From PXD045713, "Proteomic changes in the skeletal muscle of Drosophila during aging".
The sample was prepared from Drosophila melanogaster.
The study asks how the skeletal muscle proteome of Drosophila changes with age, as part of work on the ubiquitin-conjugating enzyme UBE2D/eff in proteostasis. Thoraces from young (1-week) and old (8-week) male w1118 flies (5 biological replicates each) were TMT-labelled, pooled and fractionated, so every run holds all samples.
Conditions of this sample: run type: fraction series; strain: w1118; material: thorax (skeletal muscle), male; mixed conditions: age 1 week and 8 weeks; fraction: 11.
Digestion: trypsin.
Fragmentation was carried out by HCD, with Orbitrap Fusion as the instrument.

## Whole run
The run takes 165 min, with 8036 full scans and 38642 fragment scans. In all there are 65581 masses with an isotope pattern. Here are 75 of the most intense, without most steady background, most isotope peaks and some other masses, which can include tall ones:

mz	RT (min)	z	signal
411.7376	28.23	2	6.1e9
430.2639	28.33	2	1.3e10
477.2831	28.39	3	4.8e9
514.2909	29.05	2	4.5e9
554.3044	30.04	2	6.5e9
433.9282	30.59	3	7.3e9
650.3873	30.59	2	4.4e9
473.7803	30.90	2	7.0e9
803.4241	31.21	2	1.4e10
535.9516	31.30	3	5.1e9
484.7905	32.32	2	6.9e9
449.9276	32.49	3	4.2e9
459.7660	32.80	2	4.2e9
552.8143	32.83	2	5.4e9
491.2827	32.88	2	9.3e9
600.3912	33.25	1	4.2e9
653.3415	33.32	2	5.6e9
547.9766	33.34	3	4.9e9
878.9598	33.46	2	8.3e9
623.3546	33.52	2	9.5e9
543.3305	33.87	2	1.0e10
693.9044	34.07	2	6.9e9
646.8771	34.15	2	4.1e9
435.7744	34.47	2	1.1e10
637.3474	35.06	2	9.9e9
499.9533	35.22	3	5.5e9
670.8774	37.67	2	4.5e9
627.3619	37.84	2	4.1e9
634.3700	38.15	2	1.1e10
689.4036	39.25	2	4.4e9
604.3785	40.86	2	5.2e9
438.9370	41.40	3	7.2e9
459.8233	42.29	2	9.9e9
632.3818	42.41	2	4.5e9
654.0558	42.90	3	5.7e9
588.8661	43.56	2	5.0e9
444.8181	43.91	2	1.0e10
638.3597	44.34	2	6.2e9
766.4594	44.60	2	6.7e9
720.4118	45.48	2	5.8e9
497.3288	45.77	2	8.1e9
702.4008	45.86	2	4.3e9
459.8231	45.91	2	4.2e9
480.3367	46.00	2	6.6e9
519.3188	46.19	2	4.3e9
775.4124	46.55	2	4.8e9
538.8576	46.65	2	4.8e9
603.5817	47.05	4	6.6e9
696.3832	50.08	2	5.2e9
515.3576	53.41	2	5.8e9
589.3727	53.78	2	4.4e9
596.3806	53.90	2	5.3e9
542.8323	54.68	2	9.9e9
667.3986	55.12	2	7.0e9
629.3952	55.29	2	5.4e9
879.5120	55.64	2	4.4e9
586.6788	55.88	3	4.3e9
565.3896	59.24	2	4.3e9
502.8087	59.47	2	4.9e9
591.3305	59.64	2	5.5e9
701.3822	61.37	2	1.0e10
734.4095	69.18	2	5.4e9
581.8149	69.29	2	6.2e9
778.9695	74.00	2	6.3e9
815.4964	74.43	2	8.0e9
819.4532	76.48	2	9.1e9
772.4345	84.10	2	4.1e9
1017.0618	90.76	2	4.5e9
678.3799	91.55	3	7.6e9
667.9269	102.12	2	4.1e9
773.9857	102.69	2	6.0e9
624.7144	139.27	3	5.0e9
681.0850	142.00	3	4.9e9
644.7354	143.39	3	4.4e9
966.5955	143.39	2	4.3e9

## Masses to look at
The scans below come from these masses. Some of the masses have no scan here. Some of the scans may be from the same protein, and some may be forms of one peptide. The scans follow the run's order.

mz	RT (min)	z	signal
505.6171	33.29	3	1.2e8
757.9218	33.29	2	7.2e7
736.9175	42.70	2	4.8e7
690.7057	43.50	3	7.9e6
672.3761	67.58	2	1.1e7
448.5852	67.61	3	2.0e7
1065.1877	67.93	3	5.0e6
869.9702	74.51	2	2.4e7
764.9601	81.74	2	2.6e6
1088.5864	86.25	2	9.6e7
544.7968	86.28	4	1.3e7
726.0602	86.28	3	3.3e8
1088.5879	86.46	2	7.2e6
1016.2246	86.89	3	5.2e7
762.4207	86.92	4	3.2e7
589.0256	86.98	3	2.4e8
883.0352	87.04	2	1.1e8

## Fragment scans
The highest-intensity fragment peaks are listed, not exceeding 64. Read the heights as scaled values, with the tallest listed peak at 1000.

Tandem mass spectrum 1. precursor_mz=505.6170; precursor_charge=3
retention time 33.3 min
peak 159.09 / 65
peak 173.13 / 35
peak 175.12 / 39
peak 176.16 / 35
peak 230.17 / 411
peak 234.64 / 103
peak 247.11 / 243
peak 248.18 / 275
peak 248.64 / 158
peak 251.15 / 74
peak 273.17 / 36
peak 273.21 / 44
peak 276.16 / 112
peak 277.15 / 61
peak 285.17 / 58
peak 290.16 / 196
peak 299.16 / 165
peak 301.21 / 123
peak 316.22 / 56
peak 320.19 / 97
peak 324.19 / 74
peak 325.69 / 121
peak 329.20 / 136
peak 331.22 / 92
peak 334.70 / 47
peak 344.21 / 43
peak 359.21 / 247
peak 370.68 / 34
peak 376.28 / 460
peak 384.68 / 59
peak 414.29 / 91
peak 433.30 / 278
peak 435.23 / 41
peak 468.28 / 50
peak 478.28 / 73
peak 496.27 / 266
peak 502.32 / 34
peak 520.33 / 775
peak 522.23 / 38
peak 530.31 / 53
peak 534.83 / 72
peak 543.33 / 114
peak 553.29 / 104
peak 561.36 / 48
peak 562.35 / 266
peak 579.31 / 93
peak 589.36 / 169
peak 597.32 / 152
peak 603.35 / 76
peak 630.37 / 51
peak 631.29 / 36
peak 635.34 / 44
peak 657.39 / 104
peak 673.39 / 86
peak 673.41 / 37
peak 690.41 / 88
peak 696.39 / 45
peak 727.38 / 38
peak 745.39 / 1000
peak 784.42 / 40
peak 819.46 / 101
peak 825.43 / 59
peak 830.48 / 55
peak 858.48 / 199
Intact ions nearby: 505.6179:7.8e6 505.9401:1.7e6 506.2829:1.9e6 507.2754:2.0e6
Matched peaks: 376.28 (y1); 562.35 (y2); 690.41 (y3); 819.46 (y4); 359.21 (b1); 496.27 (b2); 248.64 (b2²⁺); 597.32 (b3); 299.16 (b3²⁺); 696.39 (b4); 825.43 (b5); 273.17 (y2-NH3²⁺); 673.39 (y3-NH3); 579.31 (b3-H2O); 290.16 (b3-H2O²⁺); 331.22 (a1); 468.28 (a2); 159.09 (immonium W); 230.17 (tag ion)
Leading candidate: (+229.16)-EHTVEQWK(+229.16) (confidence 99%)
Apparently also in the isolation window: (+229.16)-ALESDLHSGK(+229.16), charge 3, m/z 505.62; its peaks: 414.29 (b2); 433.30 (y2); 520.33 (y3); 543.33 (b3); 630.37 (b4); 657.39 (y4); 745.39 (b5); 858.48 (b6)

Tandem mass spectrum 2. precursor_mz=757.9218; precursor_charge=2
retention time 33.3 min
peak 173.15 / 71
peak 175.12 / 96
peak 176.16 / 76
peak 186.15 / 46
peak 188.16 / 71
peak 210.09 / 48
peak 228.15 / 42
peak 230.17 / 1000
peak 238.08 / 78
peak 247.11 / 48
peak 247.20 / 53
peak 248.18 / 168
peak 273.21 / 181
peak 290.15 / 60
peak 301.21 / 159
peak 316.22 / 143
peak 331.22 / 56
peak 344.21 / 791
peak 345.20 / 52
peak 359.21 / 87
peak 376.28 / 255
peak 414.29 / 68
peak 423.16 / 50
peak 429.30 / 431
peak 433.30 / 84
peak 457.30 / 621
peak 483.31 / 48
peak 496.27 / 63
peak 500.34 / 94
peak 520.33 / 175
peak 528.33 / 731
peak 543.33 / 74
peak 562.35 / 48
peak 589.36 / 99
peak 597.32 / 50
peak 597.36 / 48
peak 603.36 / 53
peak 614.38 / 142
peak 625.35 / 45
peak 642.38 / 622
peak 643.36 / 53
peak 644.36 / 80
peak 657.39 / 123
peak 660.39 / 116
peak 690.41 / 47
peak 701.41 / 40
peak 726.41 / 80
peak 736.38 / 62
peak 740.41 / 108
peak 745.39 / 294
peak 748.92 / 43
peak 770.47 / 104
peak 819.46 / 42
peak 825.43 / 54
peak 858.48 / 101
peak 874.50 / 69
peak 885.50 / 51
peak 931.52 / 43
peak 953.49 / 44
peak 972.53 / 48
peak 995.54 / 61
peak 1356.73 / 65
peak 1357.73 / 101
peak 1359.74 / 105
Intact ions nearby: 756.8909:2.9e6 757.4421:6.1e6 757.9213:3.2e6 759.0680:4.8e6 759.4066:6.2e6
The same neutral mass as scan 1, at another charge and at about the same time. Shared peaks include that scan's b1, b2, b3, b5, y1, y2, y3 and y4.
Matched peaks: 376.28 (y1); 562.35 (y2); 690.41 (y3); 819.46 (y4); 359.21 (b1); 496.27 (b2); 597.32 (b3); 825.43 (b5); 953.49 (b6); 331.22 (a1); 230.17 (tag ion)
Leading candidate: (+229.16)-EHTVEQWK(+229.16) (confidence 90%)

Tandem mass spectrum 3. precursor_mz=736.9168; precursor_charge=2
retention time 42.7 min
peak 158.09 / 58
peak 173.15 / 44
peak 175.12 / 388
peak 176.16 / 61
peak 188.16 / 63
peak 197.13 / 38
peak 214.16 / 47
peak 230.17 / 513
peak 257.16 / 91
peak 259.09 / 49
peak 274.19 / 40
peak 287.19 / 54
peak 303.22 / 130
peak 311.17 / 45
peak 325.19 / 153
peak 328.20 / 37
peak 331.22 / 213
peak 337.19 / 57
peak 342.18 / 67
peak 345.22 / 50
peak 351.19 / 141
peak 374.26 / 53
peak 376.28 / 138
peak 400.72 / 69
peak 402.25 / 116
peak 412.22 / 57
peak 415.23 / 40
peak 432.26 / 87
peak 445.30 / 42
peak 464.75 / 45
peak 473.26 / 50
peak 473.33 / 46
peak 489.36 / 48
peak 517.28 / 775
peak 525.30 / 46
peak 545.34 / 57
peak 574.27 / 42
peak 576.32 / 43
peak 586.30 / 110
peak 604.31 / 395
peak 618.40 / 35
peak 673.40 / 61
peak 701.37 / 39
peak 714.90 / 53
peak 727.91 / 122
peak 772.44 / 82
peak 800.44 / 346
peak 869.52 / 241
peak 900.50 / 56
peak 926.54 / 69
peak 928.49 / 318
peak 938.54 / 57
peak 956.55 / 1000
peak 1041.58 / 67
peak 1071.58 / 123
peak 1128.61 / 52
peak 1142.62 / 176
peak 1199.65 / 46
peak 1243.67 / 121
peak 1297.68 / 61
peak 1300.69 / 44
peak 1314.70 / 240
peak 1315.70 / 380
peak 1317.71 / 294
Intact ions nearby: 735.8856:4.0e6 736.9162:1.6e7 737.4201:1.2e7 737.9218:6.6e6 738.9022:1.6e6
Matched peaks: 175.12 (y1); 274.19 (y2); 345.22 (y3); 432.26 (y4); 545.34 (y5); 673.40 (y6); 869.52 (y8); 956.55 (y9); 1071.58 (y10); 1142.62 (y11); 331.22 (b1); 402.25 (b2); 517.28 (b3); 604.31 (b4); 701.37 (b5); 800.44 (b6); 928.49 (b7); 1041.58 (b8); 1128.61 (b9); 1199.65 (b10); 158.09 (y1-NH3); 257.16 (y2-NH3); 328.20 (y3-NH3); 415.23 (y4-NH3); 938.54 (y9-H2O); 586.30 (b4-H2O); 303.22 (a1); 374.26 (a2); 576.32 (a4); 772.44 (a6); 900.50 (a7); 727.91 (parent-H2O²⁺); 197.13 (PV internal); 325.19 (PVQ internal); 412.22 (SPVQ internal); 525.30 (PVQIS internal); 230.17 (tag ion)
Leading candidate: (+229.16)-TADSPVQISAVR (confidence 99%)

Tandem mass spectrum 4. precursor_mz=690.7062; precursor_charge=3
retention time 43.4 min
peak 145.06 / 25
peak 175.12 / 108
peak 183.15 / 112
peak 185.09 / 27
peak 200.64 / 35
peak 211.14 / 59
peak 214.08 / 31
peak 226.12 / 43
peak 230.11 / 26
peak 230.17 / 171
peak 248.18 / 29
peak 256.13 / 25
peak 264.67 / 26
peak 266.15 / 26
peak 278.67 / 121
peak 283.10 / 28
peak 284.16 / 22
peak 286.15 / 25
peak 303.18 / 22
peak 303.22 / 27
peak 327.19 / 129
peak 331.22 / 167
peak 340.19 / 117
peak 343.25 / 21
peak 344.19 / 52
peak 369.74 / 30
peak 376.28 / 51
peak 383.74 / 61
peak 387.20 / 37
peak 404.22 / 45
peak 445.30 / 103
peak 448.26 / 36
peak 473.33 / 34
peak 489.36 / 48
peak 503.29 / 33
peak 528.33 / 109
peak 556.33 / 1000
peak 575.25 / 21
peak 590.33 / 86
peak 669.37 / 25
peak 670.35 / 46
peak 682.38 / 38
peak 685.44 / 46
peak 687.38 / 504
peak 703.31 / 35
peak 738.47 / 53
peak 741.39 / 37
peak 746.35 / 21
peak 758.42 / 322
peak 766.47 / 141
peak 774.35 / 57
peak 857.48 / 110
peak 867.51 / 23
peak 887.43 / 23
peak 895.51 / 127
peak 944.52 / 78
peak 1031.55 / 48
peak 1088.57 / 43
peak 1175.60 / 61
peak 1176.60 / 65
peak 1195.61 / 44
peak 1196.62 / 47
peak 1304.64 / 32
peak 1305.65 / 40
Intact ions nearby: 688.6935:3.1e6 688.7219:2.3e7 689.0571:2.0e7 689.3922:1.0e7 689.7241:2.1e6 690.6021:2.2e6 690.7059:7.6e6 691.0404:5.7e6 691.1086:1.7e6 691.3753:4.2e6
Matched peaks: 175.12 (y1); 303.18 (y2); 404.22 (y3); 503.29 (y4); 590.33 (y5); 687.38 (y6); 344.19 (y6²⁺); 758.42 (y7); 857.48 (y8); 944.52 (y9); 1031.55 (y10); 1088.57 (y11); 1175.60 (y12); 1304.64 (y13); 331.22 (b1); 556.33 (b3); 766.47 (b5); 895.51 (b6); 286.15 (y2-NH3); 387.20 (y3-NH3); 669.37 (y6-H2O); 670.35 (y6-NH3); 741.39 (y7-NH3); 1195.61 (b10-H2O); 303.22 (a1); 528.33 (a3); 738.47 (a5); 867.51 (a6); 145.06 (SG internal); 183.15 (PL-CO internal); 185.09 (PS internal); 211.14 (PL internal); 226.12 (PQ internal); 230.11 (TQ internal); 256.13 (APS internal); 266.15 (PSV-H2O internal); 284.16 (PSV internal); 340.19 (PLE internal); 230.17 (tag ion); 1176.60 (y12 iso1); 1196.62 (b10-H2O iso1); 1305.65 (y13 iso1)
Leading candidate: (+229.16)-TPQPLESGSSVAPSVTQR (confidence 99%)

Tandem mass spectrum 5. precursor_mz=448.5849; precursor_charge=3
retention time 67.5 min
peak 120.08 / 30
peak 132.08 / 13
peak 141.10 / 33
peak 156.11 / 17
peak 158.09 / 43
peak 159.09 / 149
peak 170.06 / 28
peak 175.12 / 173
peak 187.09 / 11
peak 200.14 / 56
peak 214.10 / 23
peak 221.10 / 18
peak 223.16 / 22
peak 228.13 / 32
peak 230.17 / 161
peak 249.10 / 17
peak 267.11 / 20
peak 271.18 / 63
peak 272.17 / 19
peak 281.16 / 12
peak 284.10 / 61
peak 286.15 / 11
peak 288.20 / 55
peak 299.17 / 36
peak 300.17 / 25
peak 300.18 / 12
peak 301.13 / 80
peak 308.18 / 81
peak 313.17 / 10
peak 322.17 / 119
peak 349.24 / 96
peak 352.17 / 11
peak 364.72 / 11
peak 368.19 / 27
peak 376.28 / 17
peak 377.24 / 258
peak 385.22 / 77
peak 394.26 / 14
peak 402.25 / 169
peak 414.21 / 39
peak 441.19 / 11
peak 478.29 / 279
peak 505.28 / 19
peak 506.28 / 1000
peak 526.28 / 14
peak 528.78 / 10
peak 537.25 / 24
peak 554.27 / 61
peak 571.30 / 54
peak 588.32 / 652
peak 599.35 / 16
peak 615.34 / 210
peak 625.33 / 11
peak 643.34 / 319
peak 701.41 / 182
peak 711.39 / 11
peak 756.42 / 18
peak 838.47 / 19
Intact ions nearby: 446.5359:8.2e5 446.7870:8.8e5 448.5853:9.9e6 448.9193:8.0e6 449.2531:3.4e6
Matched peaks: 175.12 (y1); 288.20 (y2); 402.25 (y3); 588.32 (y4); 701.41 (y5); 838.47 (y6); 377.24 (b1); 506.28 (b2); 643.34 (b3); 322.17 (b3²⁺); 756.42 (b4); 528.78 (b6²⁺); 158.09 (y1-NH3); 271.18 (y2-NH3); 385.22 (y3-NH3); 571.30 (y4-NH3); 286.15 (y4-NH3²⁺); 625.33 (b3-H2O); 313.17 (b3-H2O²⁺); 349.24 (a1); 478.29 (a2); 615.34 (a3); 200.14 (NL-CO internal); 228.13 (NL internal); 249.10 (EH-H2O internal); 267.11 (EH internal); 272.17 (IW-CO internal); 300.17 (IW internal); 301.13 (WN internal); 414.21 (IWN internal); 120.08 (immonium F); 159.09 (immonium W); 230.17 (tag ion)
Leading candidate: (+229.16)-FEHIWNLR (confidence 99%)

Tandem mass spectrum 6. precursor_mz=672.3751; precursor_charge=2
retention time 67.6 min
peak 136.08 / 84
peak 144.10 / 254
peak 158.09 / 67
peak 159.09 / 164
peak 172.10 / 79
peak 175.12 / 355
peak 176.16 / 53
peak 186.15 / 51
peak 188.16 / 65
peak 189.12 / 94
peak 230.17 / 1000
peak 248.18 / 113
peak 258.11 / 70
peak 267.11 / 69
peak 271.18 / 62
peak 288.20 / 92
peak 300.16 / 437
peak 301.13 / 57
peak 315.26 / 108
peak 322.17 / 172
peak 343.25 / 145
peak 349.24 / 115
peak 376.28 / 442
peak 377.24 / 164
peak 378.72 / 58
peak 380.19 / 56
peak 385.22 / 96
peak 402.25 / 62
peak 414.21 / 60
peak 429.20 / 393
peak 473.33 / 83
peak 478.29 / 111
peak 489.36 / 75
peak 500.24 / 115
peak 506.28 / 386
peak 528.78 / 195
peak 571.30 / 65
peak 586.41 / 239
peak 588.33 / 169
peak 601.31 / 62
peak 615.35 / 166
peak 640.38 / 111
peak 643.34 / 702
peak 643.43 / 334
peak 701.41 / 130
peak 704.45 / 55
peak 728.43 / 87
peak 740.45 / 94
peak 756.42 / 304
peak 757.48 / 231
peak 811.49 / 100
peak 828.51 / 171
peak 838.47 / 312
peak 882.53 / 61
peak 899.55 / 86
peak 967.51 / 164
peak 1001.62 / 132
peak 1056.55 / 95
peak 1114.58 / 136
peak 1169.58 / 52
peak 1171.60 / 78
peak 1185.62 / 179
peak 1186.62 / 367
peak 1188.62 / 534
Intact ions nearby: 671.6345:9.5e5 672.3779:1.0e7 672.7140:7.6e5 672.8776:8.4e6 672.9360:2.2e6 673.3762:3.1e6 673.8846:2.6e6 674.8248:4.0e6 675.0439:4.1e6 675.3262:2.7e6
Same neutral mass as scan 5, in a different charge state and at about the same time. Shared peaks include scan 5's b4, b6²⁺, y1, y2, y3, y4, y5 and y6.
Matched peaks: 175.12 (y1); 288.20 (y2); 402.25 (y3); 588.33 (y4); 701.41 (y5); 838.47 (y6); 967.51 (y7); 377.24 (b1); 506.28 (b2); 643.34 (b3); 756.42 (b4); 378.72 (b4²⁺); 1056.55 (b6); 528.78 (b6²⁺); 158.09 (y1-NH3); 271.18 (y2-NH3); 385.22 (y3-NH3); 571.30 (y4-NH3); 349.24 (a1); 478.29 (a2); 615.35 (a3); 728.43 (a4); 380.19 (EHI internal); 414.21 (IWN internal); 159.09 (immonium W); 230.17 (tag ion)
Leading candidate: (+229.16)-FEHIWNLR (confidence 99%)

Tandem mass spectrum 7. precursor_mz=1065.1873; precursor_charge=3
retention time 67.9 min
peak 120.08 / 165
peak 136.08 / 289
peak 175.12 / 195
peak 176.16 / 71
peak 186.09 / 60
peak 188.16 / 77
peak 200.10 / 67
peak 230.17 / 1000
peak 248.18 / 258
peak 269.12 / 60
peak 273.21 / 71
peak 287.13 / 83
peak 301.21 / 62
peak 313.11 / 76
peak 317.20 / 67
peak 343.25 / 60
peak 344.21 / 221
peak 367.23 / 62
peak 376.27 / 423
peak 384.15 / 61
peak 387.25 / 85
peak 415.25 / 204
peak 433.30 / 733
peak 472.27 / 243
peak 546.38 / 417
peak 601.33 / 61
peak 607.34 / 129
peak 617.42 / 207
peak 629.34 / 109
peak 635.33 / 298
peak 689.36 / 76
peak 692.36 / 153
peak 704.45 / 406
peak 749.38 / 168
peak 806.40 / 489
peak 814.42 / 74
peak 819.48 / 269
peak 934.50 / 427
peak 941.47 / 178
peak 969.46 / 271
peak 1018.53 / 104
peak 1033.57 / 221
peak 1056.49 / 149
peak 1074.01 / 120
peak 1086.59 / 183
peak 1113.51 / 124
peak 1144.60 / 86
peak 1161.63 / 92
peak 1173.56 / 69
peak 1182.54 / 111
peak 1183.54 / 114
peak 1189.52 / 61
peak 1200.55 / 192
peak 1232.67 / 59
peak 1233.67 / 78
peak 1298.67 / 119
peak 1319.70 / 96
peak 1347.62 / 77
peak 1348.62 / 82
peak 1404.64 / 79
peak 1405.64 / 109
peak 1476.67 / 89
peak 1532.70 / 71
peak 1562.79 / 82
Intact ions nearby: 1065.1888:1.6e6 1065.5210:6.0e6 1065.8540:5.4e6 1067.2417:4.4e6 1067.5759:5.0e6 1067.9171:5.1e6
Matched peaks: 376.27 (y1); 433.30 (y2); 546.38 (y3); 617.42 (y4); 704.45 (y5); 819.48 (y6); 934.50 (y7); 1033.57 (y8); 1161.63 (y9); 1232.67 (y10); 1319.70 (y11); 1562.79 (y14); 344.21 (b1); 415.25 (b2); 472.27 (b3); 635.33 (b4); 692.36 (b5); 749.38 (b6); 806.40 (b7); 969.46 (b8); 1056.49 (b9); 1113.51 (b10); 1200.55 (b11); 1347.62 (b12); 1404.64 (b13); 1532.70 (b15); 1144.60 (y9-NH3); 1182.54 (b11-H2O); 387.25 (a2); 607.34 (a4); 941.47 (a8); 186.09 (GAG internal); 200.10 (AQ internal); 269.12 (SAQ-H2O internal); 287.13 (SAQ internal); 120.08 (immonium F); 136.08 (immonium Y); 230.17 (tag ion); 1183.54 (b11-H2O iso1); 1233.67 (y10 iso1); 1348.62 (b12 iso1); 1405.64 (b13 iso1)
Leading candidate: (+229.16)-NAGYGGGYSGSFGAGVDGASAQVDDSALGK(+229.16) (confidence 99%)

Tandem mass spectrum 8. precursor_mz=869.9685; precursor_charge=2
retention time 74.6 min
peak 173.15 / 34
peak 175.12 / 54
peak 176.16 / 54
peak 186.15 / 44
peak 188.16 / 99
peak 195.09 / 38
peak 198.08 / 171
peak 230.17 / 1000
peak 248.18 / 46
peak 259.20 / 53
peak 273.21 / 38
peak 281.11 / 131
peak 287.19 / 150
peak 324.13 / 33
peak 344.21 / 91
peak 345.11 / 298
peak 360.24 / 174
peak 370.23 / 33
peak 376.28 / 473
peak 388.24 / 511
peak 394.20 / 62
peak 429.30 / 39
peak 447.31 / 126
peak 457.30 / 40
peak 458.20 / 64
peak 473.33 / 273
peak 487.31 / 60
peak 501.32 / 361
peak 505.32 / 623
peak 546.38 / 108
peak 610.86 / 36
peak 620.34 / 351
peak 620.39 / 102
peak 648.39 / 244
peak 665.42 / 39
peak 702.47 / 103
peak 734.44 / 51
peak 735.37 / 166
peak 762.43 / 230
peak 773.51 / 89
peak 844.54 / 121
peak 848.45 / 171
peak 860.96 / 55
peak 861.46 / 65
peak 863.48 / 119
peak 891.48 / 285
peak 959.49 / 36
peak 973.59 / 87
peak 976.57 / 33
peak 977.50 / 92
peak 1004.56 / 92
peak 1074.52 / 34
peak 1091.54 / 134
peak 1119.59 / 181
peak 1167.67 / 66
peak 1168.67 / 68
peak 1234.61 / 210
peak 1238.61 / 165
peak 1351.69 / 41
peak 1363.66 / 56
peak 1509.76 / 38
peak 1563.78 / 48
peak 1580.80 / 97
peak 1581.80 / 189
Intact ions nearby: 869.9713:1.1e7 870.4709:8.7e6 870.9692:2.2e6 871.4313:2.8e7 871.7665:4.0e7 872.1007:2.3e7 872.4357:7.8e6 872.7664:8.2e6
Matched peaks: 376.28 (y1); 505.32 (y2); 620.34 (y3); 735.37 (y4); 848.45 (y5); 977.50 (y6); 1091.54 (y7); 1238.61 (y8); 1351.69 (y9); 287.19 (b1); 388.24 (b2); 501.32 (b3); 648.39 (b4); 762.43 (b5); 891.48 (b6); 1004.56 (b7); 1119.59 (b8); 1234.61 (b9); 1363.66 (b10); 487.31 (y2-H2O); 959.49 (y6-H2O); 1074.52 (y7-NH3); 370.23 (b2-H2O); 259.20 (a1); 360.24 (a2); 473.33 (a3); 620.39 (a4); 734.44 (a5); 863.48 (a6); 976.57 (a7); 860.96 (parent-H2O²⁺); 861.46 (parent-NH3²⁺); 230.17 (tag ion)
Leading candidate: (+229.16)-GTIFNELDDEK(+229.16) (confidence 99%)

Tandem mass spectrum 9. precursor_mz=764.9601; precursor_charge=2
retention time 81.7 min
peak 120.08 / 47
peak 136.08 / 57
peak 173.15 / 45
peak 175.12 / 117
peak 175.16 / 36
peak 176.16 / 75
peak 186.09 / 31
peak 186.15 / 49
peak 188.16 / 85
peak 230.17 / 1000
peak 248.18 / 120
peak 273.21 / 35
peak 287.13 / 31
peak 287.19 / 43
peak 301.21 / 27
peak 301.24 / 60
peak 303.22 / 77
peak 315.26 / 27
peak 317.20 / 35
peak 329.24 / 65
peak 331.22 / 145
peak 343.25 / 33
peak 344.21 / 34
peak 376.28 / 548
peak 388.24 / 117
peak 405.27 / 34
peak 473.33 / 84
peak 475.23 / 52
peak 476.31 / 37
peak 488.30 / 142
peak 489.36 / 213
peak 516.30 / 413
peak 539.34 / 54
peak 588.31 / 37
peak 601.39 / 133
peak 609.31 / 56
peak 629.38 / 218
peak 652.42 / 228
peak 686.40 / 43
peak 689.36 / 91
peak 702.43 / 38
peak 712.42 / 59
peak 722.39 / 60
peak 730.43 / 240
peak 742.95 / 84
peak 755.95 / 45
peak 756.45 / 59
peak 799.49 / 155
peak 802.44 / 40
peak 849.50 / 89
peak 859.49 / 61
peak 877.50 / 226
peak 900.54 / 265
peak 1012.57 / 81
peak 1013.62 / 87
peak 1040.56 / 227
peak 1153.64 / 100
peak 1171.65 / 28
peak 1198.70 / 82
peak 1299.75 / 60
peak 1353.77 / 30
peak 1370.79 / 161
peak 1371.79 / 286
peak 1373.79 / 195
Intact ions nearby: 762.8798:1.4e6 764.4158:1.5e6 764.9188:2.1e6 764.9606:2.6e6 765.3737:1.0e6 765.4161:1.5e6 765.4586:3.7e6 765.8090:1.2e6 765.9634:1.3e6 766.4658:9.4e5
Matched peaks: 376.28 (y1); 489.36 (y2); 652.42 (y3); 799.49 (y4); 900.54 (y5); 1013.62 (y6); 1198.70 (y8); 331.22 (b1); 388.24 (b2); 516.30 (b3); 629.38 (b4); 730.43 (b5); 877.50 (b6); 1040.56 (b7); 1153.64 (b8); 712.42 (b5-H2O); 859.49 (b6-H2O); 303.22 (a1); 488.30 (a3); 601.39 (a4); 702.43 (a5); 849.50 (a6); 1012.57 (a7); 755.95 (parent-H2O²⁺); 756.45 (parent-NH3²⁺); 186.09 (GQ internal); 120.08 (immonium F); 136.08 (immonium Y); 230.17 (tag ion)
Leading candidate: (+229.16)-TGQITFYLK(+229.16) (confidence 99%)

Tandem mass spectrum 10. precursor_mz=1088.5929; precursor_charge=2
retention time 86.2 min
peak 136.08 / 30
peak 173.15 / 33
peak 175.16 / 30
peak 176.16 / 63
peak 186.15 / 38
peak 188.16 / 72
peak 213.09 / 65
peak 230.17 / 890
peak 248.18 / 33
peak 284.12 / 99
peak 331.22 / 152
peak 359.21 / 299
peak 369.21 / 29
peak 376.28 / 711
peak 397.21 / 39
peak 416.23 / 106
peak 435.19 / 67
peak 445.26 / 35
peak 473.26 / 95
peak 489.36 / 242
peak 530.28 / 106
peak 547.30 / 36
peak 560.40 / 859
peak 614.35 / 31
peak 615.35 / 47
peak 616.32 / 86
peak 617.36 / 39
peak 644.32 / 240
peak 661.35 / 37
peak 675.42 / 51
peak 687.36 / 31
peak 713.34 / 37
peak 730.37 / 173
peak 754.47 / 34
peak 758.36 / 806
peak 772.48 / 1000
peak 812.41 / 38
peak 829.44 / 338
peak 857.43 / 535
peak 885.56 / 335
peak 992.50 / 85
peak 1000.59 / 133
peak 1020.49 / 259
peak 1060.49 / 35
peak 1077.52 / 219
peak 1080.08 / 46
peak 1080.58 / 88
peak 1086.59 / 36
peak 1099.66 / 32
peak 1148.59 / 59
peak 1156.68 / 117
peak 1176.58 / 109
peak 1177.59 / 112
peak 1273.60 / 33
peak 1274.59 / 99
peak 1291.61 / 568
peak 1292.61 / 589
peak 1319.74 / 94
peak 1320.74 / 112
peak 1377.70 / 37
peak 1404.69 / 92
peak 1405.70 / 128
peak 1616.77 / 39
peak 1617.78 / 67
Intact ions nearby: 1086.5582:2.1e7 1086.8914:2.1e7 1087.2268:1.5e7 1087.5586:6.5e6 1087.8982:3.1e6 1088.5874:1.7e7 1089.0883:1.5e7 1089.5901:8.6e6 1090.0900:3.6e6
Matched peaks: 376.28 (y1); 489.36 (y2); 560.40 (y3); 675.42 (y4); 772.48 (y5); 885.56 (y6); 1000.59 (y7); 1099.66 (y8); 1156.68 (y9); 1319.74 (y10); 359.21 (b1); 416.23 (b2); 473.26 (b3); 530.28 (b4); 644.32 (b5); 758.36 (b6); 857.43 (b7); 1020.49 (b8); 1077.52 (b9); 1176.58 (b10); 1291.61 (b11); 1404.69 (b12); 1616.77 (b14); 754.47 (y5-H2O); 1060.49 (b9-NH3); 1273.60 (b11-H2O); 1274.59 (b11-NH3); 331.22 (a1); 445.26 (a3); 616.32 (a5); 730.37 (a6); 829.44 (a7); 992.50 (a8); 1148.59 (a10); 1080.08 (parent-NH3²⁺); 213.09 (PD internal); 284.12 (PDA internal); 397.21 (IPDA internal); 435.19 (YGVD internal); 136.08 (immonium Y); 230.17 (tag ion); 1080.58 (parent-NH3²⁺ iso1); 1177.59 (b10 iso1); 1292.61 (b11 iso1); 1320.74 (y10 iso1); 1405.70 (b12 iso1); 1617.78 (b14 iso1)
Leading candidate: (+229.16)-EGGGNNVYGVDIPDALK(+229.16) (confidence 90%)

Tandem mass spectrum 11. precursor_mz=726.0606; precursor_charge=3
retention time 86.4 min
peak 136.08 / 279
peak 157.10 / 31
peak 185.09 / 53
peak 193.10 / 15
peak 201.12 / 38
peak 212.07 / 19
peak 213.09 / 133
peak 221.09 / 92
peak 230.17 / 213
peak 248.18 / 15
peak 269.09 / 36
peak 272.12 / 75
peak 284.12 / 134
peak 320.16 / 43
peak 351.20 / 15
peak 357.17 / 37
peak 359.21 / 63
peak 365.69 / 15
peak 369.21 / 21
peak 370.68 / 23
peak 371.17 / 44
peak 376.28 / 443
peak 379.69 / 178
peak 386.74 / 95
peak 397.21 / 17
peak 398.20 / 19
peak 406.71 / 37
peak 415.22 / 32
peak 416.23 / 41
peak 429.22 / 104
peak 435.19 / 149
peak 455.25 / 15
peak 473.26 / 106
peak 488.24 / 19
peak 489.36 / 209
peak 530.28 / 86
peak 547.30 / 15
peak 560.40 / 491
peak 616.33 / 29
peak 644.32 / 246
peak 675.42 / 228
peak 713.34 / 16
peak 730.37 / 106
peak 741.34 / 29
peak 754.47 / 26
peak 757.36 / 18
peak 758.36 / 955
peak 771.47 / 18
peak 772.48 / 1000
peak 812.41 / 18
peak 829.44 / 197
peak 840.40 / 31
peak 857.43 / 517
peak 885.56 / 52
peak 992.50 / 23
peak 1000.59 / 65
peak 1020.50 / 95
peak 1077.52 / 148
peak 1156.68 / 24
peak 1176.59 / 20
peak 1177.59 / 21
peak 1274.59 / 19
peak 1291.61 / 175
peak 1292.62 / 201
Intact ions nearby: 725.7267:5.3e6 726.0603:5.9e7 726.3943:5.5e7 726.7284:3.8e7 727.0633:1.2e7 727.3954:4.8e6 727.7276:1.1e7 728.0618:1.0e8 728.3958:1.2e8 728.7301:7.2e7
The same neutral mass as scan 10, in a different charge state and at about the same time. Shared peaks include scan 10's y1, y2, y3, y4, y5, y6, y7 and y9.
Matched peaks: 376.28 (y1); 489.36 (y2); 560.40 (y3); 675.42 (y4); 772.48 (y5); 386.74 (y5²⁺); 885.56 (y6); 1000.59 (y7); 1156.68 (y9); 359.21 (b1); 416.23 (b2); 473.26 (b3); 530.28 (b4); 644.32 (b5); 758.36 (b6); 857.43 (b7); 1020.50 (b8); 1077.52 (b9); 1176.59 (b10); 1291.61 (b11); 754.47 (y5-H2O); 455.25 (b3-H2O); 741.34 (b6-NH3); 840.40 (b7-NH3); 1274.59 (b11-NH3); 616.33 (a5); 730.37 (a6); 829.44 (a7); 992.50 (a8); 157.10 (GV internal); 185.09 (PD-CO internal); 193.10 (YG-CO internal); 213.09 (PD internal); 221.09 (YG internal); 272.12 (GVD internal); 284.12 (PDA internal); 320.16 (VYG internal); 397.21 (IPDA internal); 435.19 (YGVD internal); 136.08 (immonium Y); 230.17 (tag ion); 1177.59 (b10 iso1); 1292.62 (b11 iso1)
Leading candidate: (+229.16)-EGGGNNVYGVDIPDALK(+229.16) (confidence 99%)

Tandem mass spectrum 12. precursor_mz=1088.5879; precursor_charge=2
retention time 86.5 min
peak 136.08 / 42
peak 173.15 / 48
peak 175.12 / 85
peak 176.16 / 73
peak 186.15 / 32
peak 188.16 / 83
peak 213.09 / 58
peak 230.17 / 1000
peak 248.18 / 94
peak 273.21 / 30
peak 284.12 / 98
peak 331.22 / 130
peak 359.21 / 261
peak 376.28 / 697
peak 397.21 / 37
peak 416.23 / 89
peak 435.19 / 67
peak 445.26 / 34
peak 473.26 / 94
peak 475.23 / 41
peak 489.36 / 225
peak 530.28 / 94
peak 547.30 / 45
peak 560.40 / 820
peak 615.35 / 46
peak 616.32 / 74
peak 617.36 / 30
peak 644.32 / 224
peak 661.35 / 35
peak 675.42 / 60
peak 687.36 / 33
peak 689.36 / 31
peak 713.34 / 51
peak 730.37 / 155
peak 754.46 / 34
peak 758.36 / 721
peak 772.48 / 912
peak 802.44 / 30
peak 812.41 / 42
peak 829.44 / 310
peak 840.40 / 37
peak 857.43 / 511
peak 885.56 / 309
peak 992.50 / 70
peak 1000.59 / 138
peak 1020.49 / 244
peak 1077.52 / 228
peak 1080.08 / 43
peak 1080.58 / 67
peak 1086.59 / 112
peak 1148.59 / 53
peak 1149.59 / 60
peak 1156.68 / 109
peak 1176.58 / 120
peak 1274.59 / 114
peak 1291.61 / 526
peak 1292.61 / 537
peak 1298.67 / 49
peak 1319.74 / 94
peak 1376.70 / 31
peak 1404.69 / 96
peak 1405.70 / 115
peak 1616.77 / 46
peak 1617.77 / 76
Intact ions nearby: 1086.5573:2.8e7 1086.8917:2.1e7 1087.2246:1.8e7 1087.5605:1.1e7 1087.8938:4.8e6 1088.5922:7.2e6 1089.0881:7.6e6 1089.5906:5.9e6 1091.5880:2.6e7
The same neutral mass as scan 11, at another charge and at about the same time. The peaks in common include that scan's y1, y2, y3, y4, y5, y6, y7 and y9.
Matched peaks: 376.28 (y1); 489.36 (y2); 560.40 (y3); 675.42 (y4); 772.48 (y5); 885.56 (y6); 1000.59 (y7); 1156.68 (y9); 1319.74 (y10); 359.21 (b1); 416.23 (b2); 473.26 (b3); 530.28 (b4); 644.32 (b5); 758.36 (b6); 857.43 (b7); 1020.49 (b8); 1077.52 (b9); 1176.58 (b10); 1291.61 (b11); 1404.69 (b12); 1616.77 (b14); 754.46 (y5-H2O); 840.40 (b7-NH3); 1274.59 (b11-NH3); 331.22 (a1); 445.26 (a3); 616.32 (a5); 730.37 (a6); 829.44 (a7); 992.50 (a8); 1148.59 (a10); 1376.70 (a12); 1080.08 (parent-NH3²⁺); 213.09 (PD internal); 284.12 (PDA internal); 397.21 (IPDA internal); 435.19 (YGVD internal); 136.08 (immonium Y); 230.17 (tag ion); 1080.58 (parent-NH3²⁺ iso1); 1149.59 (a10 iso1); 1292.61 (b11 iso1); 1405.70 (b12 iso1); 1617.77 (b14 iso1)
Leading candidate: (+229.16)-EGGGNNVYGVDIPDALK(+229.16) (confidence 99%)

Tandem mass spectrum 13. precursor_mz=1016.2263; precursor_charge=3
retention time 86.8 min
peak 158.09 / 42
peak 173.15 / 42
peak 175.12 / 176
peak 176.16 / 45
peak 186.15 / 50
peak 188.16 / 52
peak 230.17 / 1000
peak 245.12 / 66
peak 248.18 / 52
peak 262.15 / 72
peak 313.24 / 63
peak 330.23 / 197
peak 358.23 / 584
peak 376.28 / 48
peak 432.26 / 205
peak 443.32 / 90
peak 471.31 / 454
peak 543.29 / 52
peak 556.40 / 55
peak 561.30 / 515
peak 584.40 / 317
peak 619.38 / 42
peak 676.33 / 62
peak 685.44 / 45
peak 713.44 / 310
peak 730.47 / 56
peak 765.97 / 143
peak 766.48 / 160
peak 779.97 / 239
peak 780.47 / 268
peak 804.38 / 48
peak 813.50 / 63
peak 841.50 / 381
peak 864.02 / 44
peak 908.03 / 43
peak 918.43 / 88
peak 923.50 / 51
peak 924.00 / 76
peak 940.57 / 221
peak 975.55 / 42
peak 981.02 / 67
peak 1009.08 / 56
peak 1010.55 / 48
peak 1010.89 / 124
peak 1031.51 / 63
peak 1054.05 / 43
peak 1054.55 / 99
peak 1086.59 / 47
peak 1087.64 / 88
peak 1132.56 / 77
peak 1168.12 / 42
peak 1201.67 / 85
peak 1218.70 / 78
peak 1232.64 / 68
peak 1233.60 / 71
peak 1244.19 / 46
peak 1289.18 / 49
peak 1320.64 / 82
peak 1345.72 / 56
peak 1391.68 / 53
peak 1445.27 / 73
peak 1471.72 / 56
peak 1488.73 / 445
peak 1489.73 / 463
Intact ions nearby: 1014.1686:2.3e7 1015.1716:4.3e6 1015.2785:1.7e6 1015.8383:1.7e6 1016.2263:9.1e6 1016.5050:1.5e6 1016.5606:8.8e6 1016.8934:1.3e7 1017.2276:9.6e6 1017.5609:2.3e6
Matched peaks: 175.12 (y1); 262.15 (y2); 432.26 (y4); 561.30 (y5); 676.33 (y6); 804.38 (y7); 918.43 (y8); 1031.51 (y9); 1132.56 (y10); 1233.60 (y11); 1320.64 (y12); 1391.68 (y13); 1488.73 (y14); 923.50 (y15²⁺); 1054.05 (y17²⁺); 358.23 (b1); 471.31 (b2); 584.40 (b3); 713.44 (b4); 841.50 (b5); 940.57 (b6); 1087.64 (b7); 1201.67 (b8); 779.97 (b9²⁺); 864.02 (b11²⁺); 158.09 (y1-NH3); 245.12 (y2-NH3); 543.29 (y5-H2O); 330.23 (a1); 443.32 (a2); 556.40 (a3); 685.44 (a4); 813.50 (a5); 1010.55 (parent-NH3³⁺); 619.38 (FNK(+229.16) internal); 230.17 (tag ion); 780.47 (b9²⁺ iso1); 924.00 (y15²⁺ iso1); 1010.89 (parent-NH3³⁺ iso1); 1054.55 (y17²⁺ iso1); 1489.73 (y14 iso1)
Leading candidate: (+229.16)-QLIEQVFNK(+229.16)PASTTLNQDEAVSR (confidence 99%)

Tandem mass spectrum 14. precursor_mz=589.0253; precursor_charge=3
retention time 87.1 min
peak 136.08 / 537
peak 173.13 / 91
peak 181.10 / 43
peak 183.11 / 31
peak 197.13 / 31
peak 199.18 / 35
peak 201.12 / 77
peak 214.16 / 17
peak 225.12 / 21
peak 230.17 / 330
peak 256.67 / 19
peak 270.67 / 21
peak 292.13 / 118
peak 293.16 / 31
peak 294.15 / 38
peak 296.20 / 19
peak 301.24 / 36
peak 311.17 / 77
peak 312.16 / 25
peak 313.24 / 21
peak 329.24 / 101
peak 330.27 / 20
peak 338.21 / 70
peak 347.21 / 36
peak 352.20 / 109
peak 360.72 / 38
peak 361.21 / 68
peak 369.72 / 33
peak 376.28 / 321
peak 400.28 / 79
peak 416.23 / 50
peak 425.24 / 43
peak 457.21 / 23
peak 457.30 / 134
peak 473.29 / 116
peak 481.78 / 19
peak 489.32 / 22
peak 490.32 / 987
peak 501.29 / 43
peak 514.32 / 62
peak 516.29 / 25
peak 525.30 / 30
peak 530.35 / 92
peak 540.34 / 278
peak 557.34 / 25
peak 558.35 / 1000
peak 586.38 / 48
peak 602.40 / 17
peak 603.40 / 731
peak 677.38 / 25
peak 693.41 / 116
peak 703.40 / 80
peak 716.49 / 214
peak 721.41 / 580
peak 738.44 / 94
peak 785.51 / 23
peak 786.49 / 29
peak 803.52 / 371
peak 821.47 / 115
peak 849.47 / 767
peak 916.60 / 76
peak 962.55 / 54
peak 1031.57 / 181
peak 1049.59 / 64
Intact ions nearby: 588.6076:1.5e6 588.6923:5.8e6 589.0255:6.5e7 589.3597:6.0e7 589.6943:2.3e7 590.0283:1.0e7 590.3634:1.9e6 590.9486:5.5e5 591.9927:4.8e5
Matched peaks: 376.28 (y1); 490.32 (y2); 603.40 (y3); 716.49 (y4); 803.52 (y5); 916.60 (y6); 329.24 (b1); 400.28 (b2); 457.30 (b3); 558.35 (b4); 721.41 (b5); 849.47 (b6); 962.55 (b7); 1049.59 (b8); 473.29 (y2-NH3); 586.38 (y3-NH3); 785.51 (y5-H2O); 786.49 (y5-NH3); 514.32 (y7-NH3²⁺); 540.34 (b4-H2O); 703.40 (b5-H2O); 1031.57 (b8-H2O); 301.24 (a1); 530.35 (a4); 693.41 (a5); 821.47 (a6); 173.13 (IS-CO internal); 183.11 (IS-H2O internal); 201.12 (IS internal); 292.13 (YQ internal); 136.08 (immonium Y); 230.17 (tag ion)
Leading candidate: (+229.16)-VAGTYQISLLNK(+229.16) (confidence 99%)

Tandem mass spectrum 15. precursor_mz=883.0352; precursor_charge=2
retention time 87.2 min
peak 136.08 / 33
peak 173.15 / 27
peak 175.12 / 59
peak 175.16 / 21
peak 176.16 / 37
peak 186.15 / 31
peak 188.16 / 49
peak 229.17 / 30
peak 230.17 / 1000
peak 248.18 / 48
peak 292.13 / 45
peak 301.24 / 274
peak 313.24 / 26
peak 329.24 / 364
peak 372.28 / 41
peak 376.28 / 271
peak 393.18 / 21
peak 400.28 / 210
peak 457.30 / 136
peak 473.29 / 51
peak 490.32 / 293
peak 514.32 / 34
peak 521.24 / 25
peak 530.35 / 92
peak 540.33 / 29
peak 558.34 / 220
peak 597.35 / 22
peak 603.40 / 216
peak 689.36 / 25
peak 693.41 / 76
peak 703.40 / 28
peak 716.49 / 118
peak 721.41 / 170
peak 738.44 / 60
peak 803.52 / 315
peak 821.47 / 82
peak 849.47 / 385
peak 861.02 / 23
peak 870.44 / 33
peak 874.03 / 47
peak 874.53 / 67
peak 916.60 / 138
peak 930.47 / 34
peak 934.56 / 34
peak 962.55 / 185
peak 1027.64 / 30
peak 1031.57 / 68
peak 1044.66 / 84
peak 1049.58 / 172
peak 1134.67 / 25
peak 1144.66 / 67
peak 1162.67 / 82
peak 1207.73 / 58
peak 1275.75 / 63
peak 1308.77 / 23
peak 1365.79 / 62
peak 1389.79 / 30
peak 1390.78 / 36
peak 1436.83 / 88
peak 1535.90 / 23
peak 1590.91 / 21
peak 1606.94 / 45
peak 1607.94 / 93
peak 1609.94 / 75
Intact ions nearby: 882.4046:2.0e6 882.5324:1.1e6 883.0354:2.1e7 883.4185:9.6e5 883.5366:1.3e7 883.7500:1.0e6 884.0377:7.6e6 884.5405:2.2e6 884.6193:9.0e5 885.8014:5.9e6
The same neutral mass as scan 14, at another charge and at about the same time. Recurring here: that scan's b7, b8, y1, y2, y3, y4, y5 and y6.
Matched peaks: 376.28 (y1); 490.32 (y2); 603.40 (y3); 716.49 (y4); 803.52 (y5); 916.60 (y6); 1044.66 (y7); 1207.73 (y8); 1308.77 (y9); 1365.79 (y10); 1436.83 (y11); 329.24 (b1); 400.28 (b2); 457.30 (b3); 558.34 (b4); 721.41 (b5); 849.47 (b6); 962.55 (b7); 1049.58 (b8); 1162.67 (b9); 1275.75 (b10); 1389.79 (b11); 473.29 (y2-NH3); 1027.64 (y7-NH3); 514.32 (y7-NH3²⁺); 540.33 (b4-H2O); 703.40 (b5-H2O); 1031.57 (b8-H2O); 1144.66 (b9-H2O); 301.24 (a1); 372.28 (a2); 530.35 (a4); 693.41 (a5); 821.47 (a6); 934.56 (a7); 1134.67 (a9); 874.03 (parent-H2O²⁺); 874.53 (parent-NH3²⁺); 292.13 (YQ internal); 393.18 (TYQ internal); 136.08 (immonium Y); 230.17 (tag ion)
Leading candidate: (+229.16)-VAGTYQISLLNK(+229.16) (confidence 99%)

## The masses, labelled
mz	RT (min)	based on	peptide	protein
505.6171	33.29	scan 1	(+229.16)-EHTVEQWK(+229.16)	bsk
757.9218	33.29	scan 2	(+229.16)-EHTVEQWK(+229.16)	bsk
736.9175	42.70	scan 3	(+229.16)-TADSPVQISAVR	Hsp110
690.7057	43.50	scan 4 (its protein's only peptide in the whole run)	(+229.16)-TPQPLESGSSVAPSVTQR	Piezo (rests on one peptide)
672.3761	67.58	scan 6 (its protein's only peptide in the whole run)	(+229.16)-FEHIWNLR	shop (rests on one peptide)
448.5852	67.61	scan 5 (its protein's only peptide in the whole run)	(+229.16)-FEHIWNLR	shop (rests on one peptide)
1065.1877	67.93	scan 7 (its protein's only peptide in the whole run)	(+229.16)-NAGYGGGYSGSFGAGVDGASAQVDDSALGK(+229.16)	fon (rests on one peptide)
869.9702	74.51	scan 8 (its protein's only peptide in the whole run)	(+229.16)-GTIFNELDDEK(+229.16)	Frl (rests on one peptide)
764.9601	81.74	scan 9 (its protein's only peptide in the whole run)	(+229.16)-TGQITFYLK(+229.16)	Phospholipid-transporting ATPase (Q9VK06) (rests on one peptide)
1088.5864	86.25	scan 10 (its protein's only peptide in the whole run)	(+229.16)-EGGGNNVYGVDIPDALK(+229.16)	Gss2 (rests on one peptide)
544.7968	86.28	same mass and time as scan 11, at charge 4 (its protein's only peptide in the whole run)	(+229.16)-EGGGNNVYGVDIPDALK(+229.16)	Gss2 (rests on one peptide)
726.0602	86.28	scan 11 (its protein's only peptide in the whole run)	(+229.16)-EGGGNNVYGVDIPDALK(+229.16)	Gss2 (rests on one peptide)
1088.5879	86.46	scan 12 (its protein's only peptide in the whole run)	(+229.16)-EGGGNNVYGVDIPDALK(+229.16)	Gss2 (rests on one peptide)
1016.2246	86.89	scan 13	(+229.16)-QLIEQVFNK(+229.16)PASTTLNQDEAVSR	Hsp110
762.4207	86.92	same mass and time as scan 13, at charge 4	(+229.16)-QLIEQVFNK(+229.16)PASTTLNQDEAVSR	Hsp110
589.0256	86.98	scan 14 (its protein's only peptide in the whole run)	(+229.16)-VAGTYQISLLNK(+229.16)	jagn (rests on one peptide)
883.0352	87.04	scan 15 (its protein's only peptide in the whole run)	(+229.16)-VAGTYQISLLNK(+229.16)	jagn (rests on one peptide)

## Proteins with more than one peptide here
- Scans 3 and 13: 2 peptides of Hsc70Cb, isoform G (Hsp110, M9MSL3). These scans cover residues 349-371 and 755-766 of its 836 residues.